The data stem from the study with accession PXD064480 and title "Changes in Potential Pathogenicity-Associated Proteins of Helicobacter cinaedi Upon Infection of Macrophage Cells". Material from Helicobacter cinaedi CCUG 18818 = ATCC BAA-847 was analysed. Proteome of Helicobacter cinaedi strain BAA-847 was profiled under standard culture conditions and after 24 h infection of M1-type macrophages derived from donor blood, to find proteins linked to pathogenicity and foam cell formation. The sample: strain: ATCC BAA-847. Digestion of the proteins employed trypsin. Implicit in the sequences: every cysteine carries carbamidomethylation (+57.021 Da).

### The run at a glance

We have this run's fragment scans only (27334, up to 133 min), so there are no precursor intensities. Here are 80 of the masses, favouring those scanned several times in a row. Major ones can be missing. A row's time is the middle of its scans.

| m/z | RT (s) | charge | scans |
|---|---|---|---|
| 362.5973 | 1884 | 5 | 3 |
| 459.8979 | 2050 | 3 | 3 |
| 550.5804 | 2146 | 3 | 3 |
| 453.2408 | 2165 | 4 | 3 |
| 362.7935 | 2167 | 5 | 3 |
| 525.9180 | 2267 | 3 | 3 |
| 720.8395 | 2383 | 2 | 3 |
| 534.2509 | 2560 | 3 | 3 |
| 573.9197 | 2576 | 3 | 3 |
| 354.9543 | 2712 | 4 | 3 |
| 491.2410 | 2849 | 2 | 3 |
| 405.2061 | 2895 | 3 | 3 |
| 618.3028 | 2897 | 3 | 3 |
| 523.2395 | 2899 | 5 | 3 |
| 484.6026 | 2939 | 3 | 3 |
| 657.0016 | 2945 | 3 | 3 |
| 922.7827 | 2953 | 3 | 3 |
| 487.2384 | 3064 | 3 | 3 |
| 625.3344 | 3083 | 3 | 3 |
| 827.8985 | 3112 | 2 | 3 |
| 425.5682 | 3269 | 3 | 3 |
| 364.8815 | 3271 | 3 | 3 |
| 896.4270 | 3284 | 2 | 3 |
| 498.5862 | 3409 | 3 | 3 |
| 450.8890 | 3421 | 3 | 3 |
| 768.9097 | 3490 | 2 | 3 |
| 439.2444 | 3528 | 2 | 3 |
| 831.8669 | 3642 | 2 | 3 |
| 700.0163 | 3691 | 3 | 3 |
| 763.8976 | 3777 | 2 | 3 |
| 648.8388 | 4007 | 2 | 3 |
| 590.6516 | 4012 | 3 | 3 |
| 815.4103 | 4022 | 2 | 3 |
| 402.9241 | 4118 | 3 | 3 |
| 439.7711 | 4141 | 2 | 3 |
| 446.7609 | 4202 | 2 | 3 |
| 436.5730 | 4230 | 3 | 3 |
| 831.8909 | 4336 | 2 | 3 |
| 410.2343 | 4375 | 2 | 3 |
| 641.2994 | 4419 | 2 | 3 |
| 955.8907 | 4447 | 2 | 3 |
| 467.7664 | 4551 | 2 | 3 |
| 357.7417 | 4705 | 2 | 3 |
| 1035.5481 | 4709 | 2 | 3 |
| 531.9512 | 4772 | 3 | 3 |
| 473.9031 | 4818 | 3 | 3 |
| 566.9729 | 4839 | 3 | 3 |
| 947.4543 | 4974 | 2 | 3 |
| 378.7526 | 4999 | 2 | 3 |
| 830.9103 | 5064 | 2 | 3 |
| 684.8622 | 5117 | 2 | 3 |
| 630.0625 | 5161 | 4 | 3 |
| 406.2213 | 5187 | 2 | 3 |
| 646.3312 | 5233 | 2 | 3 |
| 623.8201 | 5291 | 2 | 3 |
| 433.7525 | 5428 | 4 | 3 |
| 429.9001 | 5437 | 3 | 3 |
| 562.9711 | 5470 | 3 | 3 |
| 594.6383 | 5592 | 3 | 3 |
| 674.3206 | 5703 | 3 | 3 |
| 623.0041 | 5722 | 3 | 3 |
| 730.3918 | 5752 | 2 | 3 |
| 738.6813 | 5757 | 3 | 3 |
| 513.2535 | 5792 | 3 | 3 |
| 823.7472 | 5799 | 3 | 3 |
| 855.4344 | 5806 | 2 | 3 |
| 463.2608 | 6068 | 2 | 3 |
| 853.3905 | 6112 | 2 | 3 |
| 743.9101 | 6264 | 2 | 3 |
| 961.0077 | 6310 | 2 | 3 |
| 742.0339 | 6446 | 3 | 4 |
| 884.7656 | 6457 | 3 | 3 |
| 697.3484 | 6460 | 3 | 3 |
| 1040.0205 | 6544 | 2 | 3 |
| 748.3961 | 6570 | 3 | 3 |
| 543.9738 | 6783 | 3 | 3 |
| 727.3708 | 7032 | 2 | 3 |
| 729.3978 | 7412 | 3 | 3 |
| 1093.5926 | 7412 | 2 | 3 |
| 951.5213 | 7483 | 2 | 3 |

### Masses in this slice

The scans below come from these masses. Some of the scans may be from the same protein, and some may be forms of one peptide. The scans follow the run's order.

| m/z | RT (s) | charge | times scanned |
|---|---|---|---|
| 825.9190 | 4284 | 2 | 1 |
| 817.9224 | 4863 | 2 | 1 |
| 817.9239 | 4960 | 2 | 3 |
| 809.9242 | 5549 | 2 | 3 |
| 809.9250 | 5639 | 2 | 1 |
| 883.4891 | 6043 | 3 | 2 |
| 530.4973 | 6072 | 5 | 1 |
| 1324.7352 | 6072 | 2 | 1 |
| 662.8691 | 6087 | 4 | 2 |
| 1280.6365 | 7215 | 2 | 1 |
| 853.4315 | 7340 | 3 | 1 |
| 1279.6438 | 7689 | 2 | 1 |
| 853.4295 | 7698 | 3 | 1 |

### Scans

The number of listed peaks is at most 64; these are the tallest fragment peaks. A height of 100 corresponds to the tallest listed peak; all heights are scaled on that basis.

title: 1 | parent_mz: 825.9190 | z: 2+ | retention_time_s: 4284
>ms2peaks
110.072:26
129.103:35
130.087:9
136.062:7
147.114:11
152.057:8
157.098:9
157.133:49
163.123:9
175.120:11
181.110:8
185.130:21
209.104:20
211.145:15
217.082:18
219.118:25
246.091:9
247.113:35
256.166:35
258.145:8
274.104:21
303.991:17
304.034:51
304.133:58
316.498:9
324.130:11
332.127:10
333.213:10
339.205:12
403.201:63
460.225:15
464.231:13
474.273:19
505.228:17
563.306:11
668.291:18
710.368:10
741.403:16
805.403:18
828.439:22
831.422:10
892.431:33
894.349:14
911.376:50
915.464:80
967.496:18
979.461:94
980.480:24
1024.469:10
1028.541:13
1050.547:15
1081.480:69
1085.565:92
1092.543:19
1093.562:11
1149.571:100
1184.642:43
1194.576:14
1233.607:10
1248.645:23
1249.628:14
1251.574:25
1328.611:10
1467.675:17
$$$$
Peak labels:
  175.12 y1 +R
  464.23 y4 +AM(+15.99)A
  563.31 y5 +V
  805.40 y8 +GAN
  892.43 y9 +S
  979.46 y10 +S
  1092.54 y11 +I
  1149.57 y12 +G
  1248.65 y13 +V
  157.10 b2 +VG
  256.17 b3 +V
  403.20 b4 +M(+15.99)
  915.46 y10-CH4SO
  1184.64 y13-CH4SO
  339.21 b4-CH4SO
  741.40 b8-H2O
  828.44 b9-H2O
  129.10 a2
  258.15 internal GIS
  304.13 internal GVM(+15.99)
Best hit: VGVM(+15.99)VGISSGANVAM(+15.99)AR
P(correct): 0.99
Looks chimeric with: AISEGLGINEYNDEK [z=2] - y1 147.11, b2 185.13, y4 505.23, y5 668.29, y7 911.38, y9 1081.48

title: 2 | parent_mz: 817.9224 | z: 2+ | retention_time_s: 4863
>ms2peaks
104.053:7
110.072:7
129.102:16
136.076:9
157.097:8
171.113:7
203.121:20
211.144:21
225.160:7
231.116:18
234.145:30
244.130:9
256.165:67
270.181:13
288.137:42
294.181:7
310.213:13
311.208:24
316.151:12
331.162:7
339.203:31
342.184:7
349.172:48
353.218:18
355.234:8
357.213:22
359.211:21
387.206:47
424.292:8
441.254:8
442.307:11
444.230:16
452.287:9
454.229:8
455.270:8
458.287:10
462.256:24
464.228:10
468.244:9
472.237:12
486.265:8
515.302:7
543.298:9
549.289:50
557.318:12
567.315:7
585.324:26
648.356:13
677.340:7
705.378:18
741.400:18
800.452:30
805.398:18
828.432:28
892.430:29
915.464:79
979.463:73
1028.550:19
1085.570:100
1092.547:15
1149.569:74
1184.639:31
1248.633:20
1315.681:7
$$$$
Against scan 1, the neutral mass is about 15.99 Da lighter. Recurring here: that scan's b3, y4, y8, y9, y10, y11, y12 and y13. Moved by the same mass: that scan's b4 to 387.21.
Peak labels:
  464.23 y4
  677.34 y6 +NV
  805.40 y8 +GA
  892.43 y9 +S
  979.46 y10 +S
  1092.55 y11 +I
  1149.57 y12 +G
  1248.63 y13 +V
  157.10 b2 +VG
  256.17 b3 +V
  387.21 b4 +M
  543.30 b6 +VG
  741.40 y8-CH4SO
  828.43 y9-CH4SO
  915.46 y10-CH4SO
  1028.55 y11-CH4SO
  1085.57 y12-CH4SO
  1184.64 y13-CH4SO
  1315.68 y14-CH4SO
  129.10 a2
  359.21 a4
  515.30 a6
  270.18 internal VGI
  288.14 internal GVM
  357.21 internal VGIS
  104.05 M immonium
Best hit: VGVMVGISSGANVAM(+15.99)AR
P(correct): 0.99

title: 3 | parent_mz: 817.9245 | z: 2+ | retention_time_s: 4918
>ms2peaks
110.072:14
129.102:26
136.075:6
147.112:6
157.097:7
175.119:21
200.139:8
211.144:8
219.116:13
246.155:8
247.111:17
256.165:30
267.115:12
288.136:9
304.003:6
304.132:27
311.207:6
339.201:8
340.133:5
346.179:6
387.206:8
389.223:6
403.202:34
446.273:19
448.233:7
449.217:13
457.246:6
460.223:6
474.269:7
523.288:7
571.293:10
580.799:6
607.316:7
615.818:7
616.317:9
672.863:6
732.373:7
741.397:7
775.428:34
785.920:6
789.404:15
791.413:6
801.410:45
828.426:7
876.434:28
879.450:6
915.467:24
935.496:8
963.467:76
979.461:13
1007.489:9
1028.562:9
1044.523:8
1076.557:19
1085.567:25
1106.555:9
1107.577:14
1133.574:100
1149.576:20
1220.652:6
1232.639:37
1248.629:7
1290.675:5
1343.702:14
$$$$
Relative to scan 1, the neutral mass is about 15.99 Da lighter. Shared peaks include scan 1's b2, b3, b4 and y1. Moved by the same mass: that scan's y4 to 448.23, y8 to 789.40, y9 to 876.43, y10 to 963.47, y11 to 1076.56.
Peak labels:
  175.12 y1 +R
  246.16 y2 +A
  448.23 y4 +AM
  732.37 y7 +ANV
  789.40 y8 +G
  876.43 y9 +S
  963.47 y10 +S
  1076.56 y11 +I
  1133.57 y12 +G
  1232.64 y13 +V
  157.10 b2 +VG
  256.17 b3 +V
  403.20 b4 +M(+15.99)
  339.20 b4-CH4SO
  741.40 b8-H2O
  828.43 b9-H2O
  129.10 a2
  785.92 precursor-CH4SO^2
  219.12 internal VM(+15.99)-CO
  247.11 internal VM(+15.99)
  304.13 internal GVM(+15.99)
  346.18 internal VM(+15.99)V
Best hit: VGVM(+15.99)VGISSGANVAMAR
P(correct): 0.99

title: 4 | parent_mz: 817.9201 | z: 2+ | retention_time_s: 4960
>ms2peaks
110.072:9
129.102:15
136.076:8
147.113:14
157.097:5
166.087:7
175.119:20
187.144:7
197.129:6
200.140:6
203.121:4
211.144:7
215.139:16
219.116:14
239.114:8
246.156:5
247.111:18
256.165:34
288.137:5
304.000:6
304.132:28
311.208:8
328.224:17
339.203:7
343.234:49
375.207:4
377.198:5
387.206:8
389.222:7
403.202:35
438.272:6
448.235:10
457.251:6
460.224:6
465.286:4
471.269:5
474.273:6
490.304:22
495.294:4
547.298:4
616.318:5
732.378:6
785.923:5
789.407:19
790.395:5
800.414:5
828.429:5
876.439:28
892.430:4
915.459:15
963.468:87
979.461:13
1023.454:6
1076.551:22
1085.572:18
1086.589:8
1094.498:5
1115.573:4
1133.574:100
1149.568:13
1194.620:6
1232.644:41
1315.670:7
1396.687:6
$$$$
Same precursor as scan 3. Shared peaks include scan 3's y4, y7, y8, y9, y10, y11, y12 and y13.
Peak labels:
  175.12 y1 +R
  246.16 y2 +A
  377.20 y3 +M
  448.24 y4 +A
  547.30 y5 +V
  732.38 y7 +AN
  789.41 y8 +G
  876.44 y9 +S
  963.47 y10 +S
  1076.55 y11 +I
  1133.57 y12 +G
  1232.64 y13 +V
  157.10 b2 +VG
  256.17 b3 +V
  403.20 b4 +M(+15.99)
  1115.57 y12-H2O
  339.20 b4-CH4SO
  438.27 b5-CH4SO
  495.29 b6-CH4SO
  828.43 b9-H2O
  129.10 a2
  375.21 a4
  785.92 precursor-CH4SO^2
  219.12 internal VM(+15.99)-CO
  247.11 internal VM(+15.99)
  304.13 internal GVM(+15.99)
Best hit: VGVM(+15.99)VGISSGANVAMAR
P(correct): 0.99

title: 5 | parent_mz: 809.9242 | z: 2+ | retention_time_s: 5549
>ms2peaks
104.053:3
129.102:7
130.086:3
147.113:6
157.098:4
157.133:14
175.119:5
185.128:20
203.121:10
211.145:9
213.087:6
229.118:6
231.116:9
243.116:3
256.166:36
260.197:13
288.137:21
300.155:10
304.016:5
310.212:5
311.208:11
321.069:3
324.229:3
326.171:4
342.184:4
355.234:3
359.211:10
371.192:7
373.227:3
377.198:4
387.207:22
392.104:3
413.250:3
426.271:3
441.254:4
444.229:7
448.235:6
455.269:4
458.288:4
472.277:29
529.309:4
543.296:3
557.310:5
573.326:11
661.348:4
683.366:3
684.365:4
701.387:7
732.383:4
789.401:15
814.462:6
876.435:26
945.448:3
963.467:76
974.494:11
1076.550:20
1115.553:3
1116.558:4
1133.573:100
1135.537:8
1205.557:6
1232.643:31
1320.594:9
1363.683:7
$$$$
Compared with scan 4, the neutral mass is about 15.99 Da lighter. Recurring here: scan 4's y4, y7, y8, y9, y10, y11, y12 and y13. Moved by the same mass: scan 4's b4 to 387.21.
Peak labels:
  175.12 y1 +R
  377.20 y3 +MA
  448.24 y4 +A
  661.35 y6 +NV
  732.38 y7 +A
  789.40 y8 +G
  876.44 y9 +S
  963.47 y10 +S
  1076.55 y11 +I
  1133.57 y12 +G
  1232.64 y13 +V
  1363.68 y14 +M
  157.10 b2 +VG
  256.17 b3 +V
  387.21 b4 +M
  543.30 b6 +VG
  1115.55 y12-H2O
  129.10 a2
  359.21 a4
  203.12 internal VM-CO
  231.12 internal VM
  288.14 internal GVM
  104.05 M immonium
Best hit: VGVMVGISSGANVAMAR
P(correct): 0.99
Looks chimeric with: LAIDACCIQTPDIK [z=2] - y1 147.11, b2 185.13, y2 260.20, y4 472.28, y5 573.33, y6 701.39, y7 814.46, y8 974.49, y11 1320.59

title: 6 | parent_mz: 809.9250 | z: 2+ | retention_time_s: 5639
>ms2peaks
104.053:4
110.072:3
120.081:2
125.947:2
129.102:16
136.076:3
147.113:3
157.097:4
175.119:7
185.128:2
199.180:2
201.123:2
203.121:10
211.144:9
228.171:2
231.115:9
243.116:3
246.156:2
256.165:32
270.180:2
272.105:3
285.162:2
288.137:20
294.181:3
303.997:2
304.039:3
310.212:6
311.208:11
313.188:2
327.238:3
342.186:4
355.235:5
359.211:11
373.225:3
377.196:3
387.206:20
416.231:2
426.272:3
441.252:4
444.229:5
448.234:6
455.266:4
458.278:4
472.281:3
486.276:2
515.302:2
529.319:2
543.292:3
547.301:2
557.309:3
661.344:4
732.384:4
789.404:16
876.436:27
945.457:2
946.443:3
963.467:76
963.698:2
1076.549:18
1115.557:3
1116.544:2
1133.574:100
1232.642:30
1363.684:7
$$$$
The same precursor as scan 5. The peaks in common include scan 5's y7, y8, y9, y10, y11, y12, y13 and y14.
Peak labels:
  175.12 y1 +R
  246.16 y2 +A
  377.20 y3 +M
  448.23 y4 +A
  547.30 y5 +V
  661.34 y6 +N
  732.38 y7 +A
  789.40 y8 +G
  876.44 y9 +S
  963.47 y10 +S
  1076.55 y11 +I
  1133.57 y12 +G
  1232.64 y13 +V
  1363.68 y14 +M
  157.10 b2 +VG
  256.17 b3 +V
  387.21 b4 +M
  486.28 b5 +V
  543.29 b6 +G
  945.46 y10-H2O
  946.44 y10-NH3
  1115.56 y12-H2O
  1116.54 y12-NH3
  129.10 a2
  228.17 a3
  359.21 a4
  458.28 a5
  515.30 a6
  201.12 internal IS
  203.12 internal VM-CO
  231.12 internal VM
  270.18 internal VGI
  288.14 internal GVM
  104.05 M immonium
Best hit: VGVMVGISSGANVAMAR
P(correct): 0.99

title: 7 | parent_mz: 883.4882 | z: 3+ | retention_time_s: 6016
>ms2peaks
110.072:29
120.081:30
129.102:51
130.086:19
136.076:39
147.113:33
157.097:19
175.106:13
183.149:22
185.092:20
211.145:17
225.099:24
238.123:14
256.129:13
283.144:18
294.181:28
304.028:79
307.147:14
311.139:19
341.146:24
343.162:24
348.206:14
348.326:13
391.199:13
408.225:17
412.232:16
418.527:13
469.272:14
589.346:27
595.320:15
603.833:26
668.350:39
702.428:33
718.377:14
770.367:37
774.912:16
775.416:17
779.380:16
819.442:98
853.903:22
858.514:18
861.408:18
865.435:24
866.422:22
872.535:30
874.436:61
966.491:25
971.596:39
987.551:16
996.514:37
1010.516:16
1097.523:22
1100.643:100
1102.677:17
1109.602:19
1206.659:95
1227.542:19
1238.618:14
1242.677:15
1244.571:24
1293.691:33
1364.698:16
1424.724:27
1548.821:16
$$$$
Peak labels:
  147.11 y1 +K
  412.23 y4 +GAH
  668.35 y7 +GQA
  996.51 y10 +LSQ
  1109.60 y11 +L
  1206.66 y12 +P
  603.83 y12^2
  1293.69 y13 +S
  1548.82 y16 +PSA
  774.91 y16^2
  211.15 b2 +IP
  348.21 b3 +H
  589.35 b5 +IQ
  702.43 b6 +I
  872.54 b8 +IG
  971.60 b9 +V
  1100.64 b10 +E
  129.10 y1-H2O
  130.09 y1-NH3
  779.38 y8-NH3
  865.44 y9-H2O
  866.42 y9-NH3
  595.32 y12-NH3^2
  1242.68 b25-H2O^2
  183.15 a2
  157.10 internal GV
  185.09 internal PS
  256.13 internal PSA
  343.16 internal PSAS
  110.07 H immonium
  775.42 y16^2 13C
Best hit: IPHIQIIGVEPSASPLLSQGQAGAHK
P(correct): 0.99

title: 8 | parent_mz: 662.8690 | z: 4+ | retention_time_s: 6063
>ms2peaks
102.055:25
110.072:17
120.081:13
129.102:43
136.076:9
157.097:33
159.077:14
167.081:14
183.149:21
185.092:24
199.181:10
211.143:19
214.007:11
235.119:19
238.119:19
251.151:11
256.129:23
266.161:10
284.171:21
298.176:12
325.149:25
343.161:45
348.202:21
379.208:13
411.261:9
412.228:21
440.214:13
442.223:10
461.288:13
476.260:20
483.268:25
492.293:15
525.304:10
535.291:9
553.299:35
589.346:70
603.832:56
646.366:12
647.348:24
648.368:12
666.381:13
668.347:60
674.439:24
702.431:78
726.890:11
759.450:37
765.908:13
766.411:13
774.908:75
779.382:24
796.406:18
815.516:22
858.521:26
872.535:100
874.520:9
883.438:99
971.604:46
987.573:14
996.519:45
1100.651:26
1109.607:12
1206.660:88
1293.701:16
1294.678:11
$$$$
Same neutral mass as scan 7, at another charge. Shared peaks include that scan's y4, y7, y10, y11, y12, y12^2, y13 and y16^2.
Peak labels:
  284.17 y2 +HK
  412.23 y4 +GA
  483.27 y5 +A
  668.35 y7 +GQ
  796.41 y8 +Q
  883.44 y9 +S
  442.22 y9^2
  996.52 y10 +L
  1109.61 y11 +L
  1206.66 y12 +P
  603.83 y12^2
  1293.70 y13 +S
  647.35 y13^2
  774.91 y16^2 +PSA
  211.14 b2 +IP
  348.20 b3 +H
  461.29 b4 +I
  589.35 b5 +Q
  702.43 b6 +I
  815.52 b7 +I
  872.54 b8 +G
  971.60 b9 +V
  1100.65 b10 +E
  129.10 y1-H2O
  266.16 y2-H2O
  779.38 y8-NH3
  765.91 y16-H2O^2
  183.15 a2
  674.44 a6
  157.10 internal GV
  159.08 internal SA
  167.08 internal PS-H2O
  185.09 internal PS
  235.12 internal PH
  238.12 internal PSA-H2O
  251.15 internal HI
  256.13 internal PSA
  298.18 internal SPL
  343.16 internal PSAS
  379.21 internal HIQ
  411.26 internal SPLL
  440.21 internal PSASP
  476.26 internal PHIQ
  492.29 internal HIQI
  553.30 internal PSASPL
  102.06 E immonium
  110.07 H immonium
  766.41 y16-H2O^2 13C
Best hit: IPHIQIIGVEPSASPLLSQGQAGAHK
P(correct): 0.99

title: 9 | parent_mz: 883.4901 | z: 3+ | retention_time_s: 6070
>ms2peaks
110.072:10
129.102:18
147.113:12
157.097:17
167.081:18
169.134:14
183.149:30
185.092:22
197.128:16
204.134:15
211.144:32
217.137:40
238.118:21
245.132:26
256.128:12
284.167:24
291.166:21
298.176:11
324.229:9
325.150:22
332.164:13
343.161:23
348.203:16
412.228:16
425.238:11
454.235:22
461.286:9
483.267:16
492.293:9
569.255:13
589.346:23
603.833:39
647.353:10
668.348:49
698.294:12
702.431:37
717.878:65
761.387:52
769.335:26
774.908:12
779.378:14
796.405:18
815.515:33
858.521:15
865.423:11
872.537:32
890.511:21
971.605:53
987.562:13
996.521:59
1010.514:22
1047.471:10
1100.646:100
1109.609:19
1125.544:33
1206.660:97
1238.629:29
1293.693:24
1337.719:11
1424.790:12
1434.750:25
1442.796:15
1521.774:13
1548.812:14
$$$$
The same neutral mass as scan 8, at another charge and at about the same time. Shared peaks include that scan's y8, y10, y11, y12, y12^2, y13, y13^2 and y16^2.
Peak labels:
  147.11 y1 +K
  412.23 y4 +GAH
  483.27 y5 +A
  668.35 y7 +GQ
  796.41 y8 +Q
  996.52 y10 +LS
  1109.61 y11 +L
  1206.66 y12 +P
  603.83 y12^2
  1293.69 y13 +S
  647.35 y13^2
  1548.81 y16 +PSA
  774.91 y16^2
  211.14 b2 +IP
  348.20 b3 +H
  461.29 b4 +I
  589.35 b5 +Q
  702.43 b6 +I
  815.52 b7 +I
  872.54 b8 +G
  971.61 b9 +V
  1100.65 b10 +E
  1442.80 b14
  129.10 y1-H2O
  779.38 y8-NH3
  865.42 y9-H2O
  717.88 y15-NH3^2
  1424.79 b14-H2O
  183.15 a2
  157.10 internal GV
  167.08 internal PS-H2O
  185.09 internal PS
  238.12 internal PSA-H2O
  256.13 internal PSA
  298.18 internal SPL
  324.23 internal PLL
  343.16 internal PSAS
  492.29 internal HIQI
  110.07 H immonium
Best hit: IPHIQIIGVEPSASPLLSQGQAGAHK
P(correct): 0.99
Looks chimeric with: MLSPVIDKLAEDYSGK [z=2] - y2 204.13, b2 245.13, y3 291.17, b3 332.16, y5 569.26, y7 769.34, y9 1010.51, y10 1125.54, y11 1238.63, y13 1434.75, y14 1521.77

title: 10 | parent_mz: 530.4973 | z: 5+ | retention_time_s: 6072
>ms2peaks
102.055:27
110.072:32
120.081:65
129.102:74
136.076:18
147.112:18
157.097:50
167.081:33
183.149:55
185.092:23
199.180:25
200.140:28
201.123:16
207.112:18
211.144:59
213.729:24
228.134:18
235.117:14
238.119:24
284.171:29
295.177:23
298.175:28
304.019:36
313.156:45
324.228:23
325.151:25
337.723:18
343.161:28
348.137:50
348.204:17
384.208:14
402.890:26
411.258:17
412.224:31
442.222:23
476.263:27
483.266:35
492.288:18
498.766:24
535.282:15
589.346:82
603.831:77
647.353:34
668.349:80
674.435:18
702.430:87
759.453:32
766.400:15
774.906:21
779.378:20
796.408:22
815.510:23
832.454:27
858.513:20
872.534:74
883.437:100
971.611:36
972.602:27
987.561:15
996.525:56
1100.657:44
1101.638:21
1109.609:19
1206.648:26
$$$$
Same neutral mass as scan 9, at another charge and at about the same time. Shared peaks include that scan's y7, y8, y10, y11, y12, y12^2, y13^2 and y16^2.
Peak labels:
  147.11 y1 +K
  284.17 y2 +H
  412.22 y4 +GA
  483.27 y5 +A
  668.35 y7 +GQ
  796.41 y8 +Q
  883.44 y9 +S
  442.22 y9^2
  996.53 y10 +L
  498.77 y10^2
  1109.61 y11 +L
  1206.65 y12 +P
  603.83 y12^2
  402.89 y12^3
  647.35 y13^2 +S
  774.91 y16^2 +PSA
  211.14 b2 +IP
  348.20 b3 +H
  589.35 b5 +IQ
  295.18 b5^2
  702.43 b6 +I
  815.51 b7 +I
  872.53 b8 +G
  971.61 b9 +V
  1100.66 b10 +E
  129.10 y1-H2O
  779.38 y8-NH3
  766.40 y16-NH3^2
  183.15 a2
  674.44 a6
  157.10 internal GV
  167.08 internal PS-H2O
  185.09 internal PS
  201.12 internal LS
  235.12 internal PH
  298.18 internal SPL
  324.23 internal PLL
  343.16 internal PSAS
  411.26 internal SPLL
  476.26 internal PHIQ
  102.06 E immonium
  110.07 H immonium
Best hit: IPHIQIIGVEPSASPLLSQGQAGAHK
P(correct): 0.99

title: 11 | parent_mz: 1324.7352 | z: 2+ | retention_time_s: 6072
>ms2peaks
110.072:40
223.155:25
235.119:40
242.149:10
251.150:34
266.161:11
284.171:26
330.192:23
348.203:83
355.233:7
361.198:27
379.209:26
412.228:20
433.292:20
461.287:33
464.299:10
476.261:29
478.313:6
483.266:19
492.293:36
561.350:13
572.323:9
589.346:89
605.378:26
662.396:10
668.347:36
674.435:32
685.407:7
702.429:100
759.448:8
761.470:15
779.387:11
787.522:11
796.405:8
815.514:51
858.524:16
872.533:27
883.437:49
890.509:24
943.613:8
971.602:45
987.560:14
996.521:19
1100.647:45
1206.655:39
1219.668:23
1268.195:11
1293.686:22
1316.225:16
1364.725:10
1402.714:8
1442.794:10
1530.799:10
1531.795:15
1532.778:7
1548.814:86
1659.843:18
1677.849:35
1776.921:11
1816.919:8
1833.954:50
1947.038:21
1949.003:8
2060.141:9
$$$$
The same neutral mass as scan 10, at another charge and at about the same time. Shared peaks include scan 10's y2, y4, y5, y7, y8, y9, y10 and y12.
Peak labels:
  284.17 y2 +HK
  412.23 y4 +GA
  483.27 y5 +A
  668.35 y7 +GQ
  796.41 y8 +Q
  883.44 y9 +S
  996.52 y10 +L
  1206.66 y12 +PL
  1293.69 y13 +S
  1364.73 y14 +A
  1548.81 y16 +PS
  1677.85 y17 +E
  1776.92 y18 +V
  1833.95 y19 +G
  1947.04 y20 +I
  1219.67 y24^2
  1268.20 y25^2 +P
  348.20 b3 +IPH
  461.29 b4 +I
  589.35 b5 +Q
  702.43 b6 +I
  815.51 b7 +I
  872.53 b8 +G
  971.60 b9 +V
  1100.65 b10 +E
  1442.79 b14
  266.16 y2-H2O
  779.39 y8-NH3
  1530.80 y16-H2O
  1531.80 y16-NH3
  1659.84 y17-H2O
  1816.92 y19-NH3
  330.19 b3-H2O
  572.32 b5-NH3
  685.41 b6-NH3
  433.29 a4
  561.35 a5
  674.44 a6
  787.52 a7
  943.61 a9
  1316.23 precursor-NH3^2
  223.16 internal HI-CO
  235.12 internal PH
  242.15 internal IQ
  251.15 internal HI
  355.23 internal IQI
  379.21 internal HIQ
  476.26 internal PHIQ
  492.29 internal HIQI
  110.07 H immonium
Best hit: IPHIQIIGVEPSASPLLSQGQAGAHK
P(correct): 0.99

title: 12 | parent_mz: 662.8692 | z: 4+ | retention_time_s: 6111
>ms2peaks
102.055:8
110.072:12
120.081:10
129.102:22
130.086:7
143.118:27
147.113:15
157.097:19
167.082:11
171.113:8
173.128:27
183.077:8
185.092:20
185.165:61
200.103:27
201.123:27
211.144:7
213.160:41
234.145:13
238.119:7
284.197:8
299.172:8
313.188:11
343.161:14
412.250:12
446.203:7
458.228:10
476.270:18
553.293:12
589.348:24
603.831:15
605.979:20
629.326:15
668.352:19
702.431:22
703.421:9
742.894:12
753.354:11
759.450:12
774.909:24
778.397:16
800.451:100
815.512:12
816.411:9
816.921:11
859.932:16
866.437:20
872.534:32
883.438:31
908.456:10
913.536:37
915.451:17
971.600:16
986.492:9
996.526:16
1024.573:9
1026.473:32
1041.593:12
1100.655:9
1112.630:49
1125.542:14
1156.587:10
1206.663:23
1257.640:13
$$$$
The same neutral mass as scan 9, at another charge. The peaks in common include that scan's b9, b10, y1, y7, y10, y12, y12^2 and y16^2.
Peak labels:
  147.11 y1 +K
  668.35 y7
  883.44 y9 +SQ
  996.53 y10 +L
  1206.66 y12 +PL
  603.83 y12^2
  774.91 y16^2
  211.14 b2 +IP
  589.35 b5 +HIQ
  702.43 b6 +I
  815.51 b7 +I
  872.53 b8 +G
  971.60 b9 +V
  1100.66 b10 +E
  129.10 y1-H2O
  130.09 y1-NH3
  200.10 internal AGA
  284.20 internal IIG
  343.16 internal PSAS
  102.06 E immonium
  110.07 H immonium
Best hit: IPHIQIIGVEPSASPLLSQGQAGAHK
P(correct): 0.90

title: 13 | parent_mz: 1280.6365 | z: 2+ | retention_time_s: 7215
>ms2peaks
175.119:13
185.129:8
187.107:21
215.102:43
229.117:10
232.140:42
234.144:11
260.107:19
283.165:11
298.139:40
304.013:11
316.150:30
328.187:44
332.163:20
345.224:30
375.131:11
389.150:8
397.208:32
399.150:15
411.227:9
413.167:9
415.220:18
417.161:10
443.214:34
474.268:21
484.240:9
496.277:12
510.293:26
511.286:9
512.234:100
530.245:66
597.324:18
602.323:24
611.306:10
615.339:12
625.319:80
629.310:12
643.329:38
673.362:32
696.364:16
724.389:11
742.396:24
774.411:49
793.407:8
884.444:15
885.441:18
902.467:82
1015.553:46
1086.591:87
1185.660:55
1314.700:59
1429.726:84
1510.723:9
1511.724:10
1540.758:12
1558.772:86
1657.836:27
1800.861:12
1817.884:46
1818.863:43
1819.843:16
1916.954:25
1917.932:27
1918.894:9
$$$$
Peak labels:
  175.12 y1 +R
  232.14 y2 +G
  345.22 y3 +L
  474.27 y4 +E
  602.32 y5 +Q
  673.36 y6 +A
  774.41 y7 +T
  902.47 y8 +Q
  1015.55 y9 +I
  1086.59 y10 +A
  1185.66 y11 +V
  1314.70 y12 +E
  1429.73 y13 +N(+0.98)
  1558.77 y14 +E
  1657.84 y15 +V
  1817.88 y16 +C
  1916.95 y17 +V
  215.10 b2 +DV
  328.19 b3 +I
  443.21 b4 +D
  530.25 b5 +S
  643.33 b6 +I
  742.40 b7 +V
  885.44 y8-NH3
  1540.76 y14-H2O
  512.23 b5-H2O
  625.32 b6-H2O
  724.39 b7-H2O
  187.11 a2
  415.22 a4
  615.34 a6
  185.13 internal AI
  229.12 internal ID
  260.11 internal VC
  298.14 internal IDS-H2O
  316.15 internal IDS
  389.15 internal CVE
Best hit: DVIDSIVCVEN(+0.98)EVAIQTAQELGR as its M+1 isotope
P(correct): 0.90

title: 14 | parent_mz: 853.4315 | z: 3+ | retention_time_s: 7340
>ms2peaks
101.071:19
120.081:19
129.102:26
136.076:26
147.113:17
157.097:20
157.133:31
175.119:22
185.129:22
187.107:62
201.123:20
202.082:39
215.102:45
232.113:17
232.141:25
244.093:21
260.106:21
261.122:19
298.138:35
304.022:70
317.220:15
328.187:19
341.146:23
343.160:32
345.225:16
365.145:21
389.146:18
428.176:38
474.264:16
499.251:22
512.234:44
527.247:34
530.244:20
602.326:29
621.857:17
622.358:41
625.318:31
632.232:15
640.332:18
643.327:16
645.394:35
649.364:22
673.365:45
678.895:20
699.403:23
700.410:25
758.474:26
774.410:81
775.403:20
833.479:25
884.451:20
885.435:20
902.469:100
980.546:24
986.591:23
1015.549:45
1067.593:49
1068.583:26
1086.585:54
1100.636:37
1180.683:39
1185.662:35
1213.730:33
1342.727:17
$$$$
Peak labels:
  175.12 y1 +R
  232.14 y2 +G
  345.23 y3 +L
  474.26 y4 +E
  602.33 y5 +Q
  673.37 y6 +A
  774.41 y7 +T
  902.47 y8 +Q
  1015.55 y9 +I
  1086.59 y10 +A
  1185.66 y11 +V
  215.10 b2 +DV
  328.19 b3 +I
  530.24 b5 +DS
  643.33 b6 +I
  884.45 y8-H2O
  885.44 y8-NH3
  1068.58 y10-H2O
  512.23 b5-H2O
  625.32 b6-H2O
  187.11 a2
  157.13 internal AI-CO
  185.13 internal AI
  201.12 internal SI
  232.11 internal VC-CO
  244.09 internal EN
  260.11 internal VC
  343.16 internal VEN
  389.15 internal CVE
  101.07 Q immonium
Best hit: DVIDSIVCVENEVAIQTAQELGR
P(correct): 0.99
Looks chimeric with: SPQDVISFAIFGNIAK [z=2] - y1 147.11, b4 428.18, b5 527.25, b6 640.33, y6 649.36, y10 1067.59

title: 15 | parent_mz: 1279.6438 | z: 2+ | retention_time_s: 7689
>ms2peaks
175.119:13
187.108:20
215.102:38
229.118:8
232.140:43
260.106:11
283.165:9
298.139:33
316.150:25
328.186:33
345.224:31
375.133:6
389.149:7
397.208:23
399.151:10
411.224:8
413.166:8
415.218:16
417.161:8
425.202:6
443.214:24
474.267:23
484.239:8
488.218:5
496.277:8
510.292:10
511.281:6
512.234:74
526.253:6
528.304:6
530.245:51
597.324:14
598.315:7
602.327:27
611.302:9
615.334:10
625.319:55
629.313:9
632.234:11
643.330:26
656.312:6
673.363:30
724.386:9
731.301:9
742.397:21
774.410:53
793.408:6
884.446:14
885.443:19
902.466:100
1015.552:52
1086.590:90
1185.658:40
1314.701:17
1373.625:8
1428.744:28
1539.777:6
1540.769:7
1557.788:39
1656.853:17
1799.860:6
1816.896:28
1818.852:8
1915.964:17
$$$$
Same neutral mass as scan 14, in a different charge state, but 6 min later. Shared peaks include scan 14's y4, y5, y6, y7, y8, y9, y10 and y11.
Peak labels:
  175.12 y1 +R
  232.14 y2 +G
  345.22 y3 +L
  474.27 y4 +E
  602.33 y5 +Q
  673.36 y6 +A
  774.41 y7 +T
  902.47 y8 +Q
  1015.55 y9 +I
  1086.59 y10 +A
  1185.66 y11 +V
  1314.70 y12 +E
  1428.74 y13 +N
  1557.79 y14 +E
  1656.85 y15 +V
  1816.90 y16 +C
  1915.96 y17 +V
  215.10 b2 +DV
  328.19 b3 +I
  443.21 b4 +D
  530.25 b5 +S
  643.33 b6 +I
  742.40 b7 +V
  1373.63 b12
  885.44 y8-NH3
  1539.78 y14-H2O
  1540.77 y14-NH3
  1799.86 y16-NH3
  425.20 b4-H2O
  512.23 b5-H2O
  625.32 b6-H2O
  724.39 b7-H2O
  187.11 a2
  415.22 a4
  615.33 a6
  229.12 internal ID
  260.11 internal VC
  298.14 internal IDS-H2O
  316.15 internal IDS
  389.15 internal CVE
  488.22 internal VCVE
Best hit: DVIDSIVCVENEVAIQTAQELGR
P(correct): 0.99

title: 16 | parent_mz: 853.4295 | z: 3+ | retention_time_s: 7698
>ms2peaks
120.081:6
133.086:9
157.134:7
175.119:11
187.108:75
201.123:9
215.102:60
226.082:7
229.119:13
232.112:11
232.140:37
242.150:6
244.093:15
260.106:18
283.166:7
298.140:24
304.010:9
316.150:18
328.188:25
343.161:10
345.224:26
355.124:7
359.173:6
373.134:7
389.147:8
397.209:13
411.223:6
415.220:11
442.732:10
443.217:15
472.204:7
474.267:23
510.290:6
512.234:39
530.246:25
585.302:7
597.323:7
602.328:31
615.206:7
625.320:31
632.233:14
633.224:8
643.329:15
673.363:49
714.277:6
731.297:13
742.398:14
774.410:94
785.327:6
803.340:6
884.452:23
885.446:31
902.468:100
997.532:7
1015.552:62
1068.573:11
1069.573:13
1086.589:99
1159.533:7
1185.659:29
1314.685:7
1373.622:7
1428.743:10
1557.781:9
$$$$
Same precursor as scan 14, but 6 min later. Shared peaks include scan 14's y4, y5, y6, y7, y8, y9, y10 and y11.
Peak labels:
  175.12 y1 +R
  232.14 y2 +G
  345.22 y3 +L
  474.27 y4 +E
  602.33 y5 +Q
  673.36 y6 +A
  774.41 y7 +T
  902.47 y8 +Q
  1015.55 y9 +I
  1086.59 y10 +A
  1185.66 y11 +V
  1428.74 y13 +NE
  1557.78 y14 +E
  215.10 b2 +DV
  328.19 b3 +I
  443.22 b4 +D
  530.25 b5 +S
  643.33 b6 +I
  742.40 b7 +V
  1373.62 b12
  585.30 y5-NH3
  884.45 y8-H2O
  885.45 y8-NH3
  442.73 y8-H2O^2
  1068.57 y10-H2O
  512.23 b5-H2O
  625.32 b6-H2O
  187.11 a2
  415.22 a4
  201.12 internal SI
  226.08 internal EN-H2O
  229.12 internal ID
  232.11 internal VC-CO
  242.15 internal IQ
  244.09 internal EN
  260.11 internal VC
  298.14 internal IDS-H2O
  316.15 internal IDS
  343.16 internal VEN
  355.12 internal ENE-H2O
  359.17 internal VCV
  373.13 internal ENE
  389.15 internal CVE
  472.20 internal VENE
  1069.57 y10-H2O 13C
Best hit: DVIDSIVCVENEVAIQTAQELGR
P(correct): 0.99

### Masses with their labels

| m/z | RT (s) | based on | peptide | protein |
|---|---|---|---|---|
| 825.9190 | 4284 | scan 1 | VGVM(+15.99)VGISSGANVAM(+15.99)AR | Cysteine synthase (A0AAI8QFI1) |
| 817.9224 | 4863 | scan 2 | VGVMVGISSGANVAM(+15.99)AR | Cysteine synthase (A0AAI8QFI1) |
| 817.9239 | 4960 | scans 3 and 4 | VGVM(+15.99)VGISSGANVAMAR | Cysteine synthase (A0AAI8QFI1) |
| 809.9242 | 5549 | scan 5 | VGVMVGISSGANVAMAR | Cysteine synthase (A0AAI8QFI1) |
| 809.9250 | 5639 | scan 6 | VGVMVGISSGANVAMAR | Cysteine synthase (A0AAI8QFI1) |
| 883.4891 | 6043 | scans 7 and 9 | IPHIQIIGVEPSASPLLSQGQAGAHK | Cysteine synthase (A0AAI8QFI1) |
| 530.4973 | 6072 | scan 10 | IPHIQIIGVEPSASPLLSQGQAGAHK | Cysteine synthase (A0AAI8QFI1) |
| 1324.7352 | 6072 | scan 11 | IPHIQIIGVEPSASPLLSQGQAGAHK | Cysteine synthase (A0AAI8QFI1) |
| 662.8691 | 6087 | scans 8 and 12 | IPHIQIIGVEPSASPLLSQGQAGAHK | Cysteine synthase (A0AAI8QFI1) |
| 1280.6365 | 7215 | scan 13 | DVIDSIVCVEN(+0.98)EVAIQTAQELGR as its M+1 isotope | Cysteine synthase (A0AAI8QFI1) |
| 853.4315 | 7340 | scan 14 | DVIDSIVCVENEVAIQTAQELGR | Cysteine synthase (A0AAI8QFI1) |
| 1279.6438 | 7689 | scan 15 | DVIDSIVCVENEVAIQTAQELGR | Cysteine synthase (A0AAI8QFI1) |
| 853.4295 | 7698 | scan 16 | DVIDSIVCVENEVAIQTAQELGR | Cysteine synthase (A0AAI8QFI1) |

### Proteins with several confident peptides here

- Scans 1, 2, 3, 4, 5, 6, 7, 8, 9, 10, 11, 12, 13, 14, 15 and 16: 3 peptides of Cysteine synthase (cysK_2, A0AAI8QFI1). These scans cover residues 190-215 and 231-270 of its 301 residues.